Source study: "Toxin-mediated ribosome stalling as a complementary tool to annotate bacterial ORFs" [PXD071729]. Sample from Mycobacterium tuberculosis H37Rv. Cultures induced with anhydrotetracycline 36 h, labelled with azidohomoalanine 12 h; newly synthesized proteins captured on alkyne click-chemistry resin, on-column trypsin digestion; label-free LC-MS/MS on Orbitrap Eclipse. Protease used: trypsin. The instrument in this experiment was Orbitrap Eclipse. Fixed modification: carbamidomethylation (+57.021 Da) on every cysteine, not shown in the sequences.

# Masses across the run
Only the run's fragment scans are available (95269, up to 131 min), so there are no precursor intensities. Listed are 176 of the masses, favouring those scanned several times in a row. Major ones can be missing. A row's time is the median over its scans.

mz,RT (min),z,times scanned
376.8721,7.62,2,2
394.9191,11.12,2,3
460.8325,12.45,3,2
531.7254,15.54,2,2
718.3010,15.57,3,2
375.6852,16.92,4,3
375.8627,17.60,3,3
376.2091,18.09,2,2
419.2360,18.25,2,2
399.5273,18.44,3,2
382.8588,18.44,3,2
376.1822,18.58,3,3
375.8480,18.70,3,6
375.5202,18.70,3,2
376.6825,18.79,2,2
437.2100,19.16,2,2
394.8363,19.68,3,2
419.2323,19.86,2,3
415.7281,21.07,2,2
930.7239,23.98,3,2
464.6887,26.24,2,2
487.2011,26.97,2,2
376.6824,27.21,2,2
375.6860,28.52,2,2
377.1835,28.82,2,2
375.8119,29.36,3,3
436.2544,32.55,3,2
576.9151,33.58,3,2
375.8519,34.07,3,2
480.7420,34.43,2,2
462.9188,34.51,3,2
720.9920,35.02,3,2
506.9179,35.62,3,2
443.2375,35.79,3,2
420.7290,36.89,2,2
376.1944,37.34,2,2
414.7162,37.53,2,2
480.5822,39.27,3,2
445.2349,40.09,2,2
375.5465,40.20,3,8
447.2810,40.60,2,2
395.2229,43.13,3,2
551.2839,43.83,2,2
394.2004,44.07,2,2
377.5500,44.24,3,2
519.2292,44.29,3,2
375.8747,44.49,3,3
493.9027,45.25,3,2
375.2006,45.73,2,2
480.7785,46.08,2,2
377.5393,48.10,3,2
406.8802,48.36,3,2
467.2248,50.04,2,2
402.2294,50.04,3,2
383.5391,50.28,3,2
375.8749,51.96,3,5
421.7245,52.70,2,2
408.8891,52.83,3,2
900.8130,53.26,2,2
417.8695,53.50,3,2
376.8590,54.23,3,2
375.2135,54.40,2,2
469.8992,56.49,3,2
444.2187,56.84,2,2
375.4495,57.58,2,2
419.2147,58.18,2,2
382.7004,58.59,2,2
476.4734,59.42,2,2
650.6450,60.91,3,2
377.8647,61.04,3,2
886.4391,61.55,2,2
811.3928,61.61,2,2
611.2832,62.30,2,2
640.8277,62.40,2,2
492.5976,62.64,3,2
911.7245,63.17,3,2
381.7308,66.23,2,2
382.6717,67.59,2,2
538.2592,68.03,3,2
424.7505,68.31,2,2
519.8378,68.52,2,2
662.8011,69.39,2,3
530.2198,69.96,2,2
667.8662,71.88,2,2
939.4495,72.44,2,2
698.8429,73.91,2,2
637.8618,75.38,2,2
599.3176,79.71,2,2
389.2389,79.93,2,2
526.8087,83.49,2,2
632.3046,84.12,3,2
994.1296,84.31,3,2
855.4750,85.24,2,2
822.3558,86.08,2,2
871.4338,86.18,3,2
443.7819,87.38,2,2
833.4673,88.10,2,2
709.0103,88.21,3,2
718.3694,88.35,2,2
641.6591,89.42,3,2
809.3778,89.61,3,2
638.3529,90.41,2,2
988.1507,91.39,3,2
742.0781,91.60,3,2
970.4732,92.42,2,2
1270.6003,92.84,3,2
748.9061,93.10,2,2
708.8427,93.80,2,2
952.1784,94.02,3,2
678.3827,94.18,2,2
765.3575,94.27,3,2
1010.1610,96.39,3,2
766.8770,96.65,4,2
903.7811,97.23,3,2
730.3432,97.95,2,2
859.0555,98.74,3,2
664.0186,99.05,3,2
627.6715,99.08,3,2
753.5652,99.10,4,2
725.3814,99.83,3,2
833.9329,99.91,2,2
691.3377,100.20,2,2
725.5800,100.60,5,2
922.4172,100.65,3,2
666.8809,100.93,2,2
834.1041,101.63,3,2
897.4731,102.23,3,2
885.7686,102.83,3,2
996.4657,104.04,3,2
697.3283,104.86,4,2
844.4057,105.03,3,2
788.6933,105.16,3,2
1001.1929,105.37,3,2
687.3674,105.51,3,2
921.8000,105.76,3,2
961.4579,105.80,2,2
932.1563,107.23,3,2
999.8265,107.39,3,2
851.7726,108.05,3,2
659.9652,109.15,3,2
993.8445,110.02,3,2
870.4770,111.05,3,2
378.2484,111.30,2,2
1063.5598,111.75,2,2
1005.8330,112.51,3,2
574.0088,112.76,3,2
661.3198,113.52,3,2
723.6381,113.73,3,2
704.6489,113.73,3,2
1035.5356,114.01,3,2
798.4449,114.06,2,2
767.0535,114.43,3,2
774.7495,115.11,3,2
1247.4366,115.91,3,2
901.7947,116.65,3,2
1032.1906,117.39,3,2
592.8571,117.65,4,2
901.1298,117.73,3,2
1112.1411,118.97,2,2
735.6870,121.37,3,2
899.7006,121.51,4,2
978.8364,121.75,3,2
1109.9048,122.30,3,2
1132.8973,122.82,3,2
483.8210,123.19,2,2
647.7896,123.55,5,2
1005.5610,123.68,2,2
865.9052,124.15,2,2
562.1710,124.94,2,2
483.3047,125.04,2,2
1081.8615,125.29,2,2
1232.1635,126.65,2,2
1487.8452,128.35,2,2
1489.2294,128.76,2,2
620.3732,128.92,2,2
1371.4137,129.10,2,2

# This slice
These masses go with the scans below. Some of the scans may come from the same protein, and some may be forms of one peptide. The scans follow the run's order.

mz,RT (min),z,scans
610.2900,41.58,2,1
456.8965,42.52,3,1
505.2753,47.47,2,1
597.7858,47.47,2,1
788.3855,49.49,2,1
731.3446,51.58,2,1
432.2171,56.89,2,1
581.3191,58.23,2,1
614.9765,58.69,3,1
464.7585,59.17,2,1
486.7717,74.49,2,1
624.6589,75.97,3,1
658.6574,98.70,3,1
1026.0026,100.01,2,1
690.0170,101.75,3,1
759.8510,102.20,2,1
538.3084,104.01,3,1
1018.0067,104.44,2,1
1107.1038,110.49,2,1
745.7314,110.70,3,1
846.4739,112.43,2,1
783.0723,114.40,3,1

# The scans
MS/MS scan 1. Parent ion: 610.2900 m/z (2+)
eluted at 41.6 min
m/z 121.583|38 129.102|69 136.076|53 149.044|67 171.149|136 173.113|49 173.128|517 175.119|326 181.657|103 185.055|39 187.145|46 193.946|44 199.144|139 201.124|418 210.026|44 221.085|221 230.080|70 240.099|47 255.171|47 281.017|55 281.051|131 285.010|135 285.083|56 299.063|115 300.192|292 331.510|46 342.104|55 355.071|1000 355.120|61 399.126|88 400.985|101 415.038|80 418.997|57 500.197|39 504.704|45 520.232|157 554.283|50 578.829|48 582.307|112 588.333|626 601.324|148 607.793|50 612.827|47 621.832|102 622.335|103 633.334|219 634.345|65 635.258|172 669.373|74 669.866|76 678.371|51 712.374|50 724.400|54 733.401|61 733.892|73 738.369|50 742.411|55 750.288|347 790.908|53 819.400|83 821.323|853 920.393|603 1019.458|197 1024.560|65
Annotated peaks: 821.323 (y7), 920.393 (y8), 173.128 (a2), 201.124 (b2), 750.288 (y6), 175.119 (y1), 300.192 (b3), 1019.458 (y9), 635.258 (y5), 520.232 (y4), 199.144 (int VV), 171.149 (int VV-CO)
Possible identities:
1. SLVVADDCQGR, very high
From: Putative HTH-type transcriptional regulator Rv0890c (Rv0890c, P9WMG1) (or a close relative)

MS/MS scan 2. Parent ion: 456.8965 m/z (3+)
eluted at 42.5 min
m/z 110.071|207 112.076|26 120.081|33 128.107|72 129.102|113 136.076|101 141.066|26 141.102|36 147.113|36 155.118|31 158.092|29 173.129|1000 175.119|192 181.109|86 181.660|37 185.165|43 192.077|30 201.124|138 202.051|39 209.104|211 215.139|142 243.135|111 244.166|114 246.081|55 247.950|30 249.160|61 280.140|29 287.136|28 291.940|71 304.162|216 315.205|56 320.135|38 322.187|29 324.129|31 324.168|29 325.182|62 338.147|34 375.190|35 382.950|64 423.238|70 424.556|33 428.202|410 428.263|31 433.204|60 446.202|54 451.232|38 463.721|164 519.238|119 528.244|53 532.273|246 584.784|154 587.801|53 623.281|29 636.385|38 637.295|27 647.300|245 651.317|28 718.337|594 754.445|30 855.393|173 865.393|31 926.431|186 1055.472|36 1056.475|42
Annotated peaks: 173.129 (a2), 718.337 (y6), 428.202 (y7++), 532.273 (y4), 647.300 (y5), 304.162 (y2), 209.104 (int AH), 110.071 (imm(H)), 175.119 (y1), 926.431 (y8), 855.393 (y7), 463.721 (y8++), 584.784 (y10++), 215.139 (int LE-CO), 201.124 (b2), 519.238 (y9-H2O++), 243.135 (int LE), 181.109 (int AH-CO), 433.204 (y3), 528.244 (y9++), 1056.475 (y9 M+1), 320.135 (int EAH-H2O), 451.232 (int LEAH), 1055.472 (y9), 338.147 (int EAH), 324.129 (int HAD), 280.140 (int AHA), 158.092 (y1-NH3), 287.136 (y2-NH3)
Possible identities:
1. TVLEAHADVEER, very high
From: Uncharacterized protein Rv2633c (Rv2633c, P9WL59)

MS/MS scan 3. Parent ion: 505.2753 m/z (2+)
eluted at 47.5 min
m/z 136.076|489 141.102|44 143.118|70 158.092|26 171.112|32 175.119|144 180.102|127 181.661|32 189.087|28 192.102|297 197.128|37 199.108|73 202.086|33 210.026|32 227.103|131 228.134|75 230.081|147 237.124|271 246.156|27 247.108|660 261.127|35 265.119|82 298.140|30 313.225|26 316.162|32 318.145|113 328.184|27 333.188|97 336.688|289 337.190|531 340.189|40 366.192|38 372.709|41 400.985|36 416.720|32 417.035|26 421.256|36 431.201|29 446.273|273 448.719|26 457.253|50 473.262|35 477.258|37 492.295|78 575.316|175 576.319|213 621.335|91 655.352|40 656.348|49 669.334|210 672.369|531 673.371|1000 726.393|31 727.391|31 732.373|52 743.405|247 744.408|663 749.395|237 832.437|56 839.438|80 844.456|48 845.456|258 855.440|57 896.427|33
Annotated peaks: 669.334 (y6), 175.119 (y1), 839.438 (y8), 228.134 (b3), 143.118 (a2), 457.253 (y4), 171.112 (b2), 158.092 (y1-NH3)
Possible identities:
1. AVGLPDQPGR, high
From: Putative HTH-type transcriptional regulator Rv0890c (Rv0890c, P9WMG1) (or a close relative)
Another precursor seems to contribute: YTAPEISAR (2+), giving 246.156 (y2), 265.119 (b2), 333.188 (y3), 446.273 (y4), 575.316 (y5), 672.369 (y6), 743.405 (y7), 844.456 (y8)

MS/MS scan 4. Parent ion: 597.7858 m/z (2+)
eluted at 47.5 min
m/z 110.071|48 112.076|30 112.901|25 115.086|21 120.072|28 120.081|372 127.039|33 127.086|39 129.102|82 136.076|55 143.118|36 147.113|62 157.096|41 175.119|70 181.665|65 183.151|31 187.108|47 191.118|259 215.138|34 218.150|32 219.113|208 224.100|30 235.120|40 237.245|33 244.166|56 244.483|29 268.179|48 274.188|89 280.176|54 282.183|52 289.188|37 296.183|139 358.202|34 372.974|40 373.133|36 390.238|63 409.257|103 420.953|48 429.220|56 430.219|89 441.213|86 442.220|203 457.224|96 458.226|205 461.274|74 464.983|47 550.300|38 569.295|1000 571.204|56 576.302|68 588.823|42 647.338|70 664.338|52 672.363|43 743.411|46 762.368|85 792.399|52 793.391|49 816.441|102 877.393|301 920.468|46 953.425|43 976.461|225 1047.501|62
Annotated peaks: 120.081 (imm(F)), 877.393 (y9), 191.118 (a2), 976.461 (y10), 219.113 (b2), 762.368 (y8), 129.102 (y1-H2O), 461.274 (y5), 647.338 (y7), 576.302 (y6), 390.238 (y4), 1047.501 (y11), 147.113 (y1), 289.188 (y3), 218.150 (y2)
Possible identities:
1. FAVDDADATAAK, very high
From: Putative glyoxylase CFP32 (cfp32, P9WIR3)

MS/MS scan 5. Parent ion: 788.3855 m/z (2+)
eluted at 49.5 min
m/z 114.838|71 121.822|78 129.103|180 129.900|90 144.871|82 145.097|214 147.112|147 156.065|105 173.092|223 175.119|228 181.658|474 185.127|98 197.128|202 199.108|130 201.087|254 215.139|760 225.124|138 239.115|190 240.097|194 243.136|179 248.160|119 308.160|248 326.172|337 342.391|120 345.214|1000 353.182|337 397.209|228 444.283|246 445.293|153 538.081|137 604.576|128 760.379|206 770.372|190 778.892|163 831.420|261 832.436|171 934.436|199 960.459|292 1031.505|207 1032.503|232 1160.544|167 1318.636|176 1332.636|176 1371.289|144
Annotated peaks: 345.214 (y3), 215.139 (a2), 326.172 (b3-H2O), 960.459 (y9), 831.420 (y8), 201.087 (int AE), 444.283 (y4), 1032.503 (y10 M+1), 397.209 (b4-H2O), 173.092 (int TA), 145.097 (int TA-CO), 1031.505 (y10), 760.379 (y7), 197.128 (int VP), 129.103 (y1-H2O), 243.136 (b2), 1332.636 (y13), 1160.544 (y11), 147.112 (y1), 225.124 (b2-H2O), 199.108 (int PT), 248.160 (y2)
Possible identities:
1. EITAEAEASNDVPTK isolated at M+1, very high
From: Putative HTH-type transcriptional regulator Rv0890c (Rv0890c, P9WMG1) (or a close relative)

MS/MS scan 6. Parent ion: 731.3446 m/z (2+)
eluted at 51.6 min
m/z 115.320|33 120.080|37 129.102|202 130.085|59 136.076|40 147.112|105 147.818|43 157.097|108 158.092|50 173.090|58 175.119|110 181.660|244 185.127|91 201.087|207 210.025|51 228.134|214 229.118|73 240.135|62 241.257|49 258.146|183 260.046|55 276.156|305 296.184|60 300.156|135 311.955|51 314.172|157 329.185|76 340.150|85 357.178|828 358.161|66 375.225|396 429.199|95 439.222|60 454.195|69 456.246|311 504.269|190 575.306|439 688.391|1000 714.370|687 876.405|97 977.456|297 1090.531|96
Annotated peaks: 575.306 (y5), 977.456 (y9), 175.119 (y1), 876.405 (y8), 1090.531 (y10), 158.092 (y1-NH3)
Possible identities:
1. ADNALTGEDESAIR, moderate
From: Lysylphosphatidylglycerol biosynthesis bifunctional protein LysX (lysX, P9WFU7), if the peptide is right

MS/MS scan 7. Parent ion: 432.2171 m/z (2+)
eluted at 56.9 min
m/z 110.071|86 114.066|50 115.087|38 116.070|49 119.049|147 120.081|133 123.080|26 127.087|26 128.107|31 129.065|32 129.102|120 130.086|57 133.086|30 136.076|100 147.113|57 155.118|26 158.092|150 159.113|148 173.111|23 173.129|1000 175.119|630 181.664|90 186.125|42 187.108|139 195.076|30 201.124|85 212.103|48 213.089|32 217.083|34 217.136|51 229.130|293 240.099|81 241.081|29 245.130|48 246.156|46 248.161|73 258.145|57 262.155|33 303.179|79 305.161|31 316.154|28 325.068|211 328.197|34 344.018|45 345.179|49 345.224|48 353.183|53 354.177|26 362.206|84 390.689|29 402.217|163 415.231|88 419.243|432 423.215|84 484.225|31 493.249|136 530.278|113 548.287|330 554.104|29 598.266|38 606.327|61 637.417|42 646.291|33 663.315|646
Annotated peaks: 173.129 (a2), 663.315 (y5), 175.119 (y1), 419.243 (y3), 548.287 (y4), 402.217 (y3-NH3), 158.092 (y1-NH3), 120.081 (imm(F)), 530.278 (y4-H2O), 201.124 (b2), 423.215 (precursor-H2O++), 217.136 (int PF-CO), 245.130 (int PF), 646.291 (y5-NH3), 305.161 (y2-NH3), 316.154 (b3)
Possible identities:
1. SLDEPFR, high
From: Phage Gp37Gp68 family protein (Rv2734, I6YA42)

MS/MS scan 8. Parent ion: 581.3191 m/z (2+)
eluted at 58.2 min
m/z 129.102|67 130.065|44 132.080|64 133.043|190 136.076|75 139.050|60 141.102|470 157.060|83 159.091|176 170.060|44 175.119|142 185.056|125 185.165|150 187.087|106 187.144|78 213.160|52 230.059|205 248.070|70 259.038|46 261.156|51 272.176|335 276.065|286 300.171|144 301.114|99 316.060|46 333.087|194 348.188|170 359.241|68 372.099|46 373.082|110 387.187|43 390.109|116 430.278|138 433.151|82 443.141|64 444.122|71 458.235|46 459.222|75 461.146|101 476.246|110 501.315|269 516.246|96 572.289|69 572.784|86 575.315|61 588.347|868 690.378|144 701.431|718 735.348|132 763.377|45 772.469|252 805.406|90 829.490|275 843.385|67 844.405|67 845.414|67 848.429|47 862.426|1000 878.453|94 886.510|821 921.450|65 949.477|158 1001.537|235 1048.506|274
Annotated peaks: 133.043 (imm(C(cam))), 949.477 (y10), 185.165 (a2), 735.348 (y8), 129.102 (y1-H2O), 575.315 (y7), 213.160 (b2), 848.429 (y9)
Possible identities:
1. LVTLCGTGGVGK, high
From: Putative HTH-type transcriptional regulator Rv0890c (Rv0890c, P9WMG1) (or a close relative)
Another precursor seems to contribute: IWGDTLQSNK (2+), giving 261.156 (y2), 300.171 (b2), 348.188 (y3), 476.246 (y4), 690.378 (y6), 805.406 (y7), 862.426 (y8), 1048.506 (y9)

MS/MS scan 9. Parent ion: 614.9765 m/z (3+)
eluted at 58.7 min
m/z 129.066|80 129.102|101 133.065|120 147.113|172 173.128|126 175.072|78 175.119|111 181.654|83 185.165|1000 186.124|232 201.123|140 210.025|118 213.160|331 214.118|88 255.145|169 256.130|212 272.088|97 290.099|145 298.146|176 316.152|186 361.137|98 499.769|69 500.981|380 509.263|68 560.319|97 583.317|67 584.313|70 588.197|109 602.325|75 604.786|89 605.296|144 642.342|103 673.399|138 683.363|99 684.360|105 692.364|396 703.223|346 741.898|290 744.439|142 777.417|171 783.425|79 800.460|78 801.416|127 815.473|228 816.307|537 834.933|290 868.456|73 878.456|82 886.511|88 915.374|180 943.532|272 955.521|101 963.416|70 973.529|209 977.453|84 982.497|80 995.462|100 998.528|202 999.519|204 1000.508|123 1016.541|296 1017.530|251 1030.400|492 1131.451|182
Annotated peaks: 692.364 (y12++), 834.933 (y15++), 741.898 (y13++), 777.417 (y14++), 290.099 (b3), 175.119 (y1), 683.363 (y12-H2O++), 361.137 (b4), 272.088 (b3-H2O), 878.456 (y16++), 175.072 (b2)
Possible identities:
1. SSDAVTLRPDHSLGMTR, high
From: peptide-methionine (R)-S-oxide reductase (msrB, I6YA00)
Another precursor seems to contribute: TSVGAAAISVAQR (2+), giving 560.319 (y5), 673.399 (y6), 744.439 (y7), 815.473 (y8), 886.511 (y9), 943.532 (y10)

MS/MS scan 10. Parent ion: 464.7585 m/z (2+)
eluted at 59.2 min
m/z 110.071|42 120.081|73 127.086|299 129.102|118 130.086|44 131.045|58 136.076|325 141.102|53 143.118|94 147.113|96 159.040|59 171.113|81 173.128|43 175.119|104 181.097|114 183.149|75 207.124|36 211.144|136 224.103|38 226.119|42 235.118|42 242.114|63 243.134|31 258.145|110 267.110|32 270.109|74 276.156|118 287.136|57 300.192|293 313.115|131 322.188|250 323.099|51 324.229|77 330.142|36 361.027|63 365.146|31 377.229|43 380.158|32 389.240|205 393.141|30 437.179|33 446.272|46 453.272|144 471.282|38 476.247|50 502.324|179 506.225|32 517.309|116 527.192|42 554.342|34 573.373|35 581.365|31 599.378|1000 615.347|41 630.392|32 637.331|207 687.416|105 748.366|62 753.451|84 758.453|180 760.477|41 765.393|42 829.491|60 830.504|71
Annotated peaks: 127.086 (a2), 389.240 (y3), 502.324 (y4), 276.156 (y2), 129.102 (y1-H2O), 258.145 (y2-H2O), 147.113 (y1), 242.114 (b3), 130.086 (y1-NH3), 224.103 (b3-H2O)
Possible identities:
1. PGSGAGIIEK, very high
From: Mercuric reductase/transcriptional regulator, fusion (MT0817, Q8VKD9)

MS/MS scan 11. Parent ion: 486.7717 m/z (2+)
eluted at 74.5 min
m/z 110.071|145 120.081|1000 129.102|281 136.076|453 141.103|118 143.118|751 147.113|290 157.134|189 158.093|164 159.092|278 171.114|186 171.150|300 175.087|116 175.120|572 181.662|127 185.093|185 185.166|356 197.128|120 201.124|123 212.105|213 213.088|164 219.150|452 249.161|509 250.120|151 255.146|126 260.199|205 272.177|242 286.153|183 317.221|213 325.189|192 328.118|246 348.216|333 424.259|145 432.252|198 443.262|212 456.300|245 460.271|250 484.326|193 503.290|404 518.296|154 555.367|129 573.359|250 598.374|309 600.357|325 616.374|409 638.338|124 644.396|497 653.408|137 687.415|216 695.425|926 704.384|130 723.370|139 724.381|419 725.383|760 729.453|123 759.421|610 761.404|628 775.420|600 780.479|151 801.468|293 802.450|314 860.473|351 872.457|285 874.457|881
Annotated peaks: none
Possible identities: no confident match

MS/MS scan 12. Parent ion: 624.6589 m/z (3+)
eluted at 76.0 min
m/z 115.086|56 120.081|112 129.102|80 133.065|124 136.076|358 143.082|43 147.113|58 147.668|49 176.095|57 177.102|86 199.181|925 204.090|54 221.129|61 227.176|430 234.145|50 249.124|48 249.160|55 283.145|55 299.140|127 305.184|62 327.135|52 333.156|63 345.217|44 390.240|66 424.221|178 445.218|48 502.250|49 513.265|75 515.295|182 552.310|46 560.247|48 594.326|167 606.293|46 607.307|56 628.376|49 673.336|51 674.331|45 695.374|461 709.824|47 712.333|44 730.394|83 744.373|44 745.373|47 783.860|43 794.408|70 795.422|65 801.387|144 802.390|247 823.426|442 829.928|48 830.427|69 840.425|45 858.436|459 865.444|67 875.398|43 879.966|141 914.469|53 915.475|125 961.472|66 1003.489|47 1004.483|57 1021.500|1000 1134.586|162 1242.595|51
Annotated peaks: 515.295 (y5), 794.408 (y16++), 830.427 (y17++ M+1), 865.444 (y18++), 961.472 (b11), 115.086 (a2), 628.376 (y6), 829.928 (y17++), 143.082 (b2)
Possible identities:
1. AAAAGGQVIAEPADIPSVGR plus a sodium ion in place of a proton (+21.982 Da), site not determined, low
From: Putative glyoxylase CFP32 (cfp32, P9WIR3), if the peptide is right

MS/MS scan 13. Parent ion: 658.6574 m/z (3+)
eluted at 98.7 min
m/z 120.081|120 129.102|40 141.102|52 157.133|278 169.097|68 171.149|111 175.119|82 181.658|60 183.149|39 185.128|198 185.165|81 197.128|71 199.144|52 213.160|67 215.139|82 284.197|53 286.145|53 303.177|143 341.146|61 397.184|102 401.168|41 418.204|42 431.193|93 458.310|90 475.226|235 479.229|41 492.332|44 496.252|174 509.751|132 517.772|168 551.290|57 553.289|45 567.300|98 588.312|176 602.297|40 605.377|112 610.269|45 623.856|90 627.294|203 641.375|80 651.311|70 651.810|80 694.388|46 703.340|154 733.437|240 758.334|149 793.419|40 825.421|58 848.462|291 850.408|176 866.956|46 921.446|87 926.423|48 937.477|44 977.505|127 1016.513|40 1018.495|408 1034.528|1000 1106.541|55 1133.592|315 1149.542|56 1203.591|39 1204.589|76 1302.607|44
Annotated peaks: 1018.495 (y10), 475.226 (y5), 850.408 (y8), 588.312 (y6), 496.252 (int PGGGQV), 703.340 (y7), 303.177 (y3), 509.751 (y10++), 120.081 (imm(F)), 171.149 (a2), 397.184 (int PGGGQ), 431.193 (int PAFD), 921.446 (y9), 175.119 (y1), 825.421 (b9), 1149.542 (y11), 1106.541 (b12-H2O), 286.145 (y6-NH3++), 199.144 (b2), 694.388 (b8), 418.204 (y4), 401.168 (int DIGD)
Possible identities:
1. VVPGGGQVMMPAFDIGDAGR, very high
From: Putative glyoxylase CFP32 (cfp32, P9WIR3)
Another precursor seems to contribute: ALVGEDGAFGLLR (2+), giving 185.128 (b2), 284.197 (b3), 458.310 (y4), 605.377 (y5), 733.437 (y7), 848.462 (y8), 977.505 (y9), 1034.528 (y10), 1133.592 (y11)

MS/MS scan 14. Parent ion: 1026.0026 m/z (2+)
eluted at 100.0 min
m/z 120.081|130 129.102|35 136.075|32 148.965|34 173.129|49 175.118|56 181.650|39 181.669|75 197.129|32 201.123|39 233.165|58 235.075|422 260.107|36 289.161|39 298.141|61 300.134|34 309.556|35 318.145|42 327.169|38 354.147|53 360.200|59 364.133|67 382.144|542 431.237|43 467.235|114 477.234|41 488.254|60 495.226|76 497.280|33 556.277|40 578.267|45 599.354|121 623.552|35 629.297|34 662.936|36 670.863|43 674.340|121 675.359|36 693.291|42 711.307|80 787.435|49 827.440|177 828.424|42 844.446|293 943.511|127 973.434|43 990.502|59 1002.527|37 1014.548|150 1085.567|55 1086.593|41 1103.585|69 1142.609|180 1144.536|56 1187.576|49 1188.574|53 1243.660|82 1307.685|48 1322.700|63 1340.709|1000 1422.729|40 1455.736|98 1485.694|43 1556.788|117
Annotated peaks: 1340.709 (y13), 382.144 (b3), 235.075 (b2), 844.446 (y7), 1142.609 (y11), 1014.548 (y9), 120.081 (imm(F)), 943.511 (y8), 674.340 (y5), 1556.788 (y15), 467.235 (a4), 1455.736 (y14), 1243.660 (y12), 711.307 (b6), 495.226 (b4), 364.133 (b3-H2O), 1322.700 (y13-H2O), 488.254 (y4), 360.200 (y3), 175.118 (y1), 354.147 (a3), 787.435 (y6), 578.267 (b5-H2O), 670.863 (y13++), 693.291 (b6-H2O), 318.145 (b3-CH4SO), 477.234 (int FITD), 289.161 (y2), 327.169 (int PTGA)
Possible identities:
1. M[+15.9949]SFITDPTGAAVGLWQANR, very high
From: Putative glyoxylase CFP32 (cfp32, P9WIR3)

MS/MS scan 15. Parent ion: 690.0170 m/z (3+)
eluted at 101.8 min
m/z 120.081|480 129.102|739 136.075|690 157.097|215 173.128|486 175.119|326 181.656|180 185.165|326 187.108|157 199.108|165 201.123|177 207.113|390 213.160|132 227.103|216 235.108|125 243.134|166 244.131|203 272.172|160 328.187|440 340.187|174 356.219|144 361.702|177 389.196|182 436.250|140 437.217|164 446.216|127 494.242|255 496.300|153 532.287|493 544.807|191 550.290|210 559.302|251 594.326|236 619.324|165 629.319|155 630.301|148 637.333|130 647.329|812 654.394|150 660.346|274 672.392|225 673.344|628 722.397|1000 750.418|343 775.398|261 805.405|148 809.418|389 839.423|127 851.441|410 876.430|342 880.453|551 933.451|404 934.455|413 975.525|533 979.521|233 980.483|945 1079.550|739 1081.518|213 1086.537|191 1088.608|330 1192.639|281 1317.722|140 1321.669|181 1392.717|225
Annotated peaks: 722.397 (y6), 980.483 (y8), 129.102 (a2), 1079.550 (y9), 120.081 (imm(F)), 851.441 (y7), 175.119 (y1), 1192.639 (y10), 1392.717 (y12), 157.097 (b2), 244.131 (b3), 1321.669 (y11), 361.702 (y6++), 496.300 (y4), 839.423 (y15++)
Possible identities:
1. GVSFEGVAEIVEEPEALHR, very high
From: Conserved protein (Rv2991, O53240)

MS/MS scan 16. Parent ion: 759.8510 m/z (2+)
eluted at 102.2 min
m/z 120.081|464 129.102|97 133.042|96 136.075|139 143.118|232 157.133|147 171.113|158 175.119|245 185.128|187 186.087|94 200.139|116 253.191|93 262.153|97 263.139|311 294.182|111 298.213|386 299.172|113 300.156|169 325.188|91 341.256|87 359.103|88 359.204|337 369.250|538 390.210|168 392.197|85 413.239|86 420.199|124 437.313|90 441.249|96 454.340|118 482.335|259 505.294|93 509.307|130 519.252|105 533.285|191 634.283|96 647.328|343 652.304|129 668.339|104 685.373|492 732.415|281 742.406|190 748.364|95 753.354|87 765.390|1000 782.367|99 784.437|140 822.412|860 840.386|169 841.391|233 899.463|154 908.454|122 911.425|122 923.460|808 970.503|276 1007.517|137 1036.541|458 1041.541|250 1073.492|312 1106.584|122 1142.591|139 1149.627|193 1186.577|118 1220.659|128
Annotated peaks: 685.373 (y5), 120.081 (imm(F)), 970.503 (y8), 1041.541 (y9), 899.463 (y7), 784.437 (y6), 1142.591 (y10), 294.182 (y2), 668.339 (y5-NH3), 129.102 (y1-H2O), 133.042 (imm(C(cam))), 441.249 (y3), 359.103 (b3-H2O)
Possible identities:
1. DTCTAADVPFFFK, very high
From: Phage Gp37Gp68 family protein (Rv2734, I6YA42)
Another precursor seems to contribute: ALLALLTGPPPDSPR (2+), giving 175.119 (y1), 185.128 (b2), 298.213 (b3), 359.204 (y3), 369.250 (b4), 482.335 (b5), 765.390 (y7), 822.412 (y8), 923.460 (y9), 1036.541 (y10), 1149.627 (y11), 1220.659 (y12)

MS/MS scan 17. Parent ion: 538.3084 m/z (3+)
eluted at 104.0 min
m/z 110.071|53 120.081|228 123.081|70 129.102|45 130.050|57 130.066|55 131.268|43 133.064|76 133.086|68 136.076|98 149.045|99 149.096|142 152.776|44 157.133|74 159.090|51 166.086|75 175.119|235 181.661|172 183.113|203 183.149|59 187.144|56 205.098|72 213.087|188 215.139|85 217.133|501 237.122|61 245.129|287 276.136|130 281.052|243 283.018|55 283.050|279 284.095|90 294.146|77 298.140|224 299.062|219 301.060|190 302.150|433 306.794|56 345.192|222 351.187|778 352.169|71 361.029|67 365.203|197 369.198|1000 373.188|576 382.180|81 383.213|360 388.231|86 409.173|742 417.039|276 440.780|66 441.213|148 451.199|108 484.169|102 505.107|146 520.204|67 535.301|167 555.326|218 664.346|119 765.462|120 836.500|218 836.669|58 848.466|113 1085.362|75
Annotated peaks: 175.119 (y1), 120.081 (imm(F)), 555.326 (b5), 836.500 (b8), 535.301 (y5), 765.462 (b7), 664.346 (y6), 848.466 (y8), 388.231 (y4)
Possible identities:
1. RLDGIPLAIEFAAAR, high
From: Putative HTH-type transcriptional regulator Rv0890c (Rv0890c, P9WMG1) (or a close relative)

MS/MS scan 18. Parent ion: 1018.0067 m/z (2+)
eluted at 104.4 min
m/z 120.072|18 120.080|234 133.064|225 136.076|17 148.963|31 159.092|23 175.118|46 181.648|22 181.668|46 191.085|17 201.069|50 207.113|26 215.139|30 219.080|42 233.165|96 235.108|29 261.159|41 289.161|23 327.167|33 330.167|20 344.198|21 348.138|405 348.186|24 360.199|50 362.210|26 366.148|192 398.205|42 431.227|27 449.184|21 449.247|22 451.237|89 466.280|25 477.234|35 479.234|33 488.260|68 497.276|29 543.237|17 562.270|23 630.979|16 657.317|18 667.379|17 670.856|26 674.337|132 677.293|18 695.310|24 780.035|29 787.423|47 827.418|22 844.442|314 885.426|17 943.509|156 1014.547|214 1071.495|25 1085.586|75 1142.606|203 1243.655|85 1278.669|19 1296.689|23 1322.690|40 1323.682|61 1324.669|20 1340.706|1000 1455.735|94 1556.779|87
Compared with scan 14, the neutral mass is about 15.99 Da lighter. The peaks in common include scan 14's y8, y9, y11, y12, y13, y13++, y14 and y15. Shifted by that mass: that scan's b2 to 219.080, b3 to 366.148, b4 to 479.234, b6 to 695.310.
Annotated peaks: 1340.706 (y13), 348.138 (b3-H2O), 844.442 (y7), 120.080 (imm(F)), 1014.547 (y9), 1142.606 (y11), 366.148 (b3), 943.509 (y8), 674.337 (y5), 233.165 (int FI-CO), 1455.735 (y14), 451.237 (a4), 1556.779 (y15), 1243.655 (y12), 1085.586 (y10), 488.260 (y4), 1323.682 (y13-NH3), 201.069 (b2-H2O), 360.199 (y3), 787.423 (y6), 175.118 (y1), 398.205 (int PTGAA), 219.080 (b2), 261.159 (int FI), 1322.690 (y13-H2O), 477.234 (int FITD), 327.167 (int PTGA), 479.234 (b4), 215.139 (int IT), 235.108 (int SF), 670.856 (y13++), 207.113 (int SF-CO), 362.210 (int FIT), 695.310 (b6), 562.270 (b5-H2O), 289.161 (y2), 159.092 (imm(W)), 827.418 (y7-NH3), 344.198 (int FIT-H2O), 330.167 (int ITD), 677.293 (b6-H2O), 191.085 (a2)
Possible identities:
1. MSFITDPTGAAVGLWQANR, very high
From: Putative glyoxylase CFP32 (cfp32, P9WIR3)

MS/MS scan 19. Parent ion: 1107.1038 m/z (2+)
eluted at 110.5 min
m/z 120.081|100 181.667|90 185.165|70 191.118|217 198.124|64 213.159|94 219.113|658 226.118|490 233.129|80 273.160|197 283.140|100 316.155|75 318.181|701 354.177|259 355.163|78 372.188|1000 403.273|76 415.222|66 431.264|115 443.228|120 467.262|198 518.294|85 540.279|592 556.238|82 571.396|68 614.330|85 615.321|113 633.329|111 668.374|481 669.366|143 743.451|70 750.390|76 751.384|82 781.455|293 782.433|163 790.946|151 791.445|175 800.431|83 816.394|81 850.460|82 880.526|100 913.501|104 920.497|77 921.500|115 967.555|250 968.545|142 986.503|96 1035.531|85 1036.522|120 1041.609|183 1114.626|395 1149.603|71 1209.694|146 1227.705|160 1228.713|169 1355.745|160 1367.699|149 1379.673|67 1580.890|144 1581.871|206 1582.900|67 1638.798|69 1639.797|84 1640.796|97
Annotated peaks: 372.188 (y3), 318.181 (b3), 219.113 (b2), 540.279 (y5), 226.118 (int PQ), 668.374 (y6), 1114.626 (y10), 781.455 (y7), 354.177 (y3-H2O), 967.555 (y9), 191.118 (a2), 467.262 (int PQGAI), 791.445 (y15++ M+1), 1228.713 (y11 M+1), 782.433 (y15-NH3++), 1355.745 (y13), 1227.705 (y11), 790.946 (y15++), 1209.694 (y11-H2O), 1580.890 (y15), 443.228 (y4), 431.264 (b4), 921.500 (b18++), 615.321 (b6-H2O), 633.329 (b6), 120.081 (imm(F)), 880.526 (y8), 283.140 (int PQG), 986.503 (b10), 213.159 (int VL), 518.294 (b5), 614.330 (int PQGAIF), 355.163 (y3-NH3), 403.273 (a4), 185.165 (int VL-CO), 415.222 (int VLSD), 198.124 (int PQ-CO)
Possible identities:
1. FAVLSDPQGAIFSVLKPAPQQ, very high
From: Putative glyoxylase CFP32 (cfp32, P9WIR3)

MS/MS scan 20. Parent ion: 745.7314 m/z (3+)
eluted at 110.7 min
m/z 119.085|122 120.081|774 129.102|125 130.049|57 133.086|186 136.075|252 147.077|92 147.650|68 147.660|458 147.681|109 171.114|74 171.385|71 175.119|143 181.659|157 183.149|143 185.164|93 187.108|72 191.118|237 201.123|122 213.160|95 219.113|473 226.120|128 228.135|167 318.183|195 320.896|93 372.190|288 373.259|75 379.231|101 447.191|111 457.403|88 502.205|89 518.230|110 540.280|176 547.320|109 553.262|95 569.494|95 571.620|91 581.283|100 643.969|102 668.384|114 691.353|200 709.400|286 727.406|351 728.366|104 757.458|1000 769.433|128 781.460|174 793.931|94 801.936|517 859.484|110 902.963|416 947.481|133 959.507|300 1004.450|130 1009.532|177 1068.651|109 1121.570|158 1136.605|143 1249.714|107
Annotated peaks: none
Possible identities: none found

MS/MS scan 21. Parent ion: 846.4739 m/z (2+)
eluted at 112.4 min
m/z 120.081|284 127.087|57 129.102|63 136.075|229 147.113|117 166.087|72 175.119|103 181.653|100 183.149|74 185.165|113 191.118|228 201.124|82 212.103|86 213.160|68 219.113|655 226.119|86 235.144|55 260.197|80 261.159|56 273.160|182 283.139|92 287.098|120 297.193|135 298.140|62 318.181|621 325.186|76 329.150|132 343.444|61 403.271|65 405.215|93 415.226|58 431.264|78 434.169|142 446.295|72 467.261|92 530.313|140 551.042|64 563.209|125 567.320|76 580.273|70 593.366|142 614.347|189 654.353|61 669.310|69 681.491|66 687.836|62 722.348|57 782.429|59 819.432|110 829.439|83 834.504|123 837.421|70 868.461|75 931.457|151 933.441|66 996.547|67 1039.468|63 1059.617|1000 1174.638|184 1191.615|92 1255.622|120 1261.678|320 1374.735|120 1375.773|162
Relative to scan 19, this peptide measures about 521.26 Da lighter. Shared peaks include that scan's b2, b3 and b4. Shifted by that mass: that scan's y6 to 147.113 (y1 here), y7 to 260.197 (y2 here), y9 to 446.295 (y4 here), y10 to 593.366 (y5 here), y13 to 834.504 (y8 here).
Annotated peaks: 1059.617 (y10), 219.113 (b2), 318.181 (b3), 1261.678 (y12), 120.081 (imm(F)), 191.118 (a2), 1174.638 (y11), 593.366 (y5), 530.313 (y10++), 834.504 (y8), 147.113 (y1), 185.165 (int VL-CO), 283.139 (int PQG), 467.261 (int PQGAI), 226.119 (int PQ), 201.124 (int LS), 260.197 (y2), 431.264 (b4), 446.295 (y4), 213.160 (int VL), 403.271 (a4), 129.102 (y1-H2O), 261.159 (int IF)
Possible identities:
1. FAVLSDPQGAIFSVLK, very high
From: Putative glyoxylase CFP32 (cfp32, P9WIR3)

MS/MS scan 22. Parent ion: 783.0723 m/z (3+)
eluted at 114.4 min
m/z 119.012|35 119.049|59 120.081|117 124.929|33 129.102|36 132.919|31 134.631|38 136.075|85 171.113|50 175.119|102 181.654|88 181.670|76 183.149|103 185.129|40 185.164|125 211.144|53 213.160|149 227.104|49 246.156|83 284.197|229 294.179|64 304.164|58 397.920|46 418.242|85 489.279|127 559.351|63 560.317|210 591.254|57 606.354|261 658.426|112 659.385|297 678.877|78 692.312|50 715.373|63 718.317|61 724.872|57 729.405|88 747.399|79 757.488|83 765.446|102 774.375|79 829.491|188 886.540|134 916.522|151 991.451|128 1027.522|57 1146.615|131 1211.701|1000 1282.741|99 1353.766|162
Annotated peaks: 659.385 (y7), 284.197 (int IVA), 560.317 (y6), 829.491 (y9), 916.522 (y10), 1146.615 (y12), 991.451 (b9), 489.279 (y5), 120.081 (imm(F)), 175.119 (y1), 418.242 (y4), 246.156 (y2), 678.877 (y14++), 692.312 (b6)
Possible identities:
1. DGLCFVDLAPITESGIVAATAAR, very high
From: Putative HTH-type transcriptional regulator Rv0890c (Rv0890c, P9WMG1) (or a close relative)

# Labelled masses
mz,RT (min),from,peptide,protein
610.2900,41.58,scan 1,SLVVADDCQGR,Rv0890c (or a close relative)
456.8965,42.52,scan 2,TVLEAHADVEER,Rv2633c
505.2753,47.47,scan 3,AVGLPDQPGR,Rv0890c (or a close relative)
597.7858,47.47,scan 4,FAVDDADATAAK,cfp32
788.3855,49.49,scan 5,EITAEAEASNDVPTK isolated at M+1,Rv0890c (or a close relative)
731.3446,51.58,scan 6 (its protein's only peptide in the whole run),ADNALTGEDESAIR (uncertain),"lysX, if the peptide is right (rests on one peptide)"
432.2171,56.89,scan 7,SLDEPFR,Phage Gp37Gp68 family protein (I6YA42)
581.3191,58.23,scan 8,LVTLCGTGGVGK,Rv0890c (or a close relative)
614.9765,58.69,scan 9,SSDAVTLRPDHSLGMTR,msrB
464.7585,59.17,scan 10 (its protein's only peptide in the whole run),PGSGAGIIEK,"Mercuric reductase/transcriptional regulator, fusion (Q8VKD9) (rests on one peptide)"
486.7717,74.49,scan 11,no label,-
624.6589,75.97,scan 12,AAAAGGQVIAEPADIPSVGR with a sodium ion in place of a proton (+21.982 Da) (unlocalised) (only a guess),"cfp32, if the peptide is right"
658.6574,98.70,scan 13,VVPGGGQVMMPAFDIGDAGR,cfp32
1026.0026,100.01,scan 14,M[+15.9949]SFITDPTGAAVGLWQANR,cfp32
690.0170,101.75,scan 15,GVSFEGVAEIVEEPEALHR,Conserved protein (O53240)
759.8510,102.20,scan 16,DTCTAADVPFFFK,Phage Gp37Gp68 family protein (I6YA42)
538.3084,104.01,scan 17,RLDGIPLAIEFAAAR,Rv0890c (or a close relative)
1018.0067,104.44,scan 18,MSFITDPTGAAVGLWQANR,cfp32
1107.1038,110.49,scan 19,FAVLSDPQGAIFSVLKPAPQQ,cfp32
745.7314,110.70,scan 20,no label,-
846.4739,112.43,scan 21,FAVLSDPQGAIFSVLK,cfp32
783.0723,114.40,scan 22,DGLCFVDLAPITESGIVAATAAR,Rv0890c (or a close relative)

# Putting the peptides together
- Scans 1, 3, 5, 8, 17 and 22: 6 peptides of Putative HTH-type transcriptional regulator Rv0890c (Rv0890c, P9WMG1). These scans cover residues 10-21, 36-68, 171-185, 278-288 and 557-571 of its 882 residues. Each could also come from a close relative.
- Scans 4, 13, 14, 18, 19 and 21: 5 peptides of Putative glyoxylase CFP32 (cfp32, P9WIR3). These scans cover residues 93-131, 209-220 and 241-261 of its 261 residues. Scan 12 may belong here too.
- Scans 7 and 16: 2 peptides of Phage Gp37Gp68 family protein (Rv2734, I6YA42). These scans cover residues 68-74 and 208-220 of its 284 residues.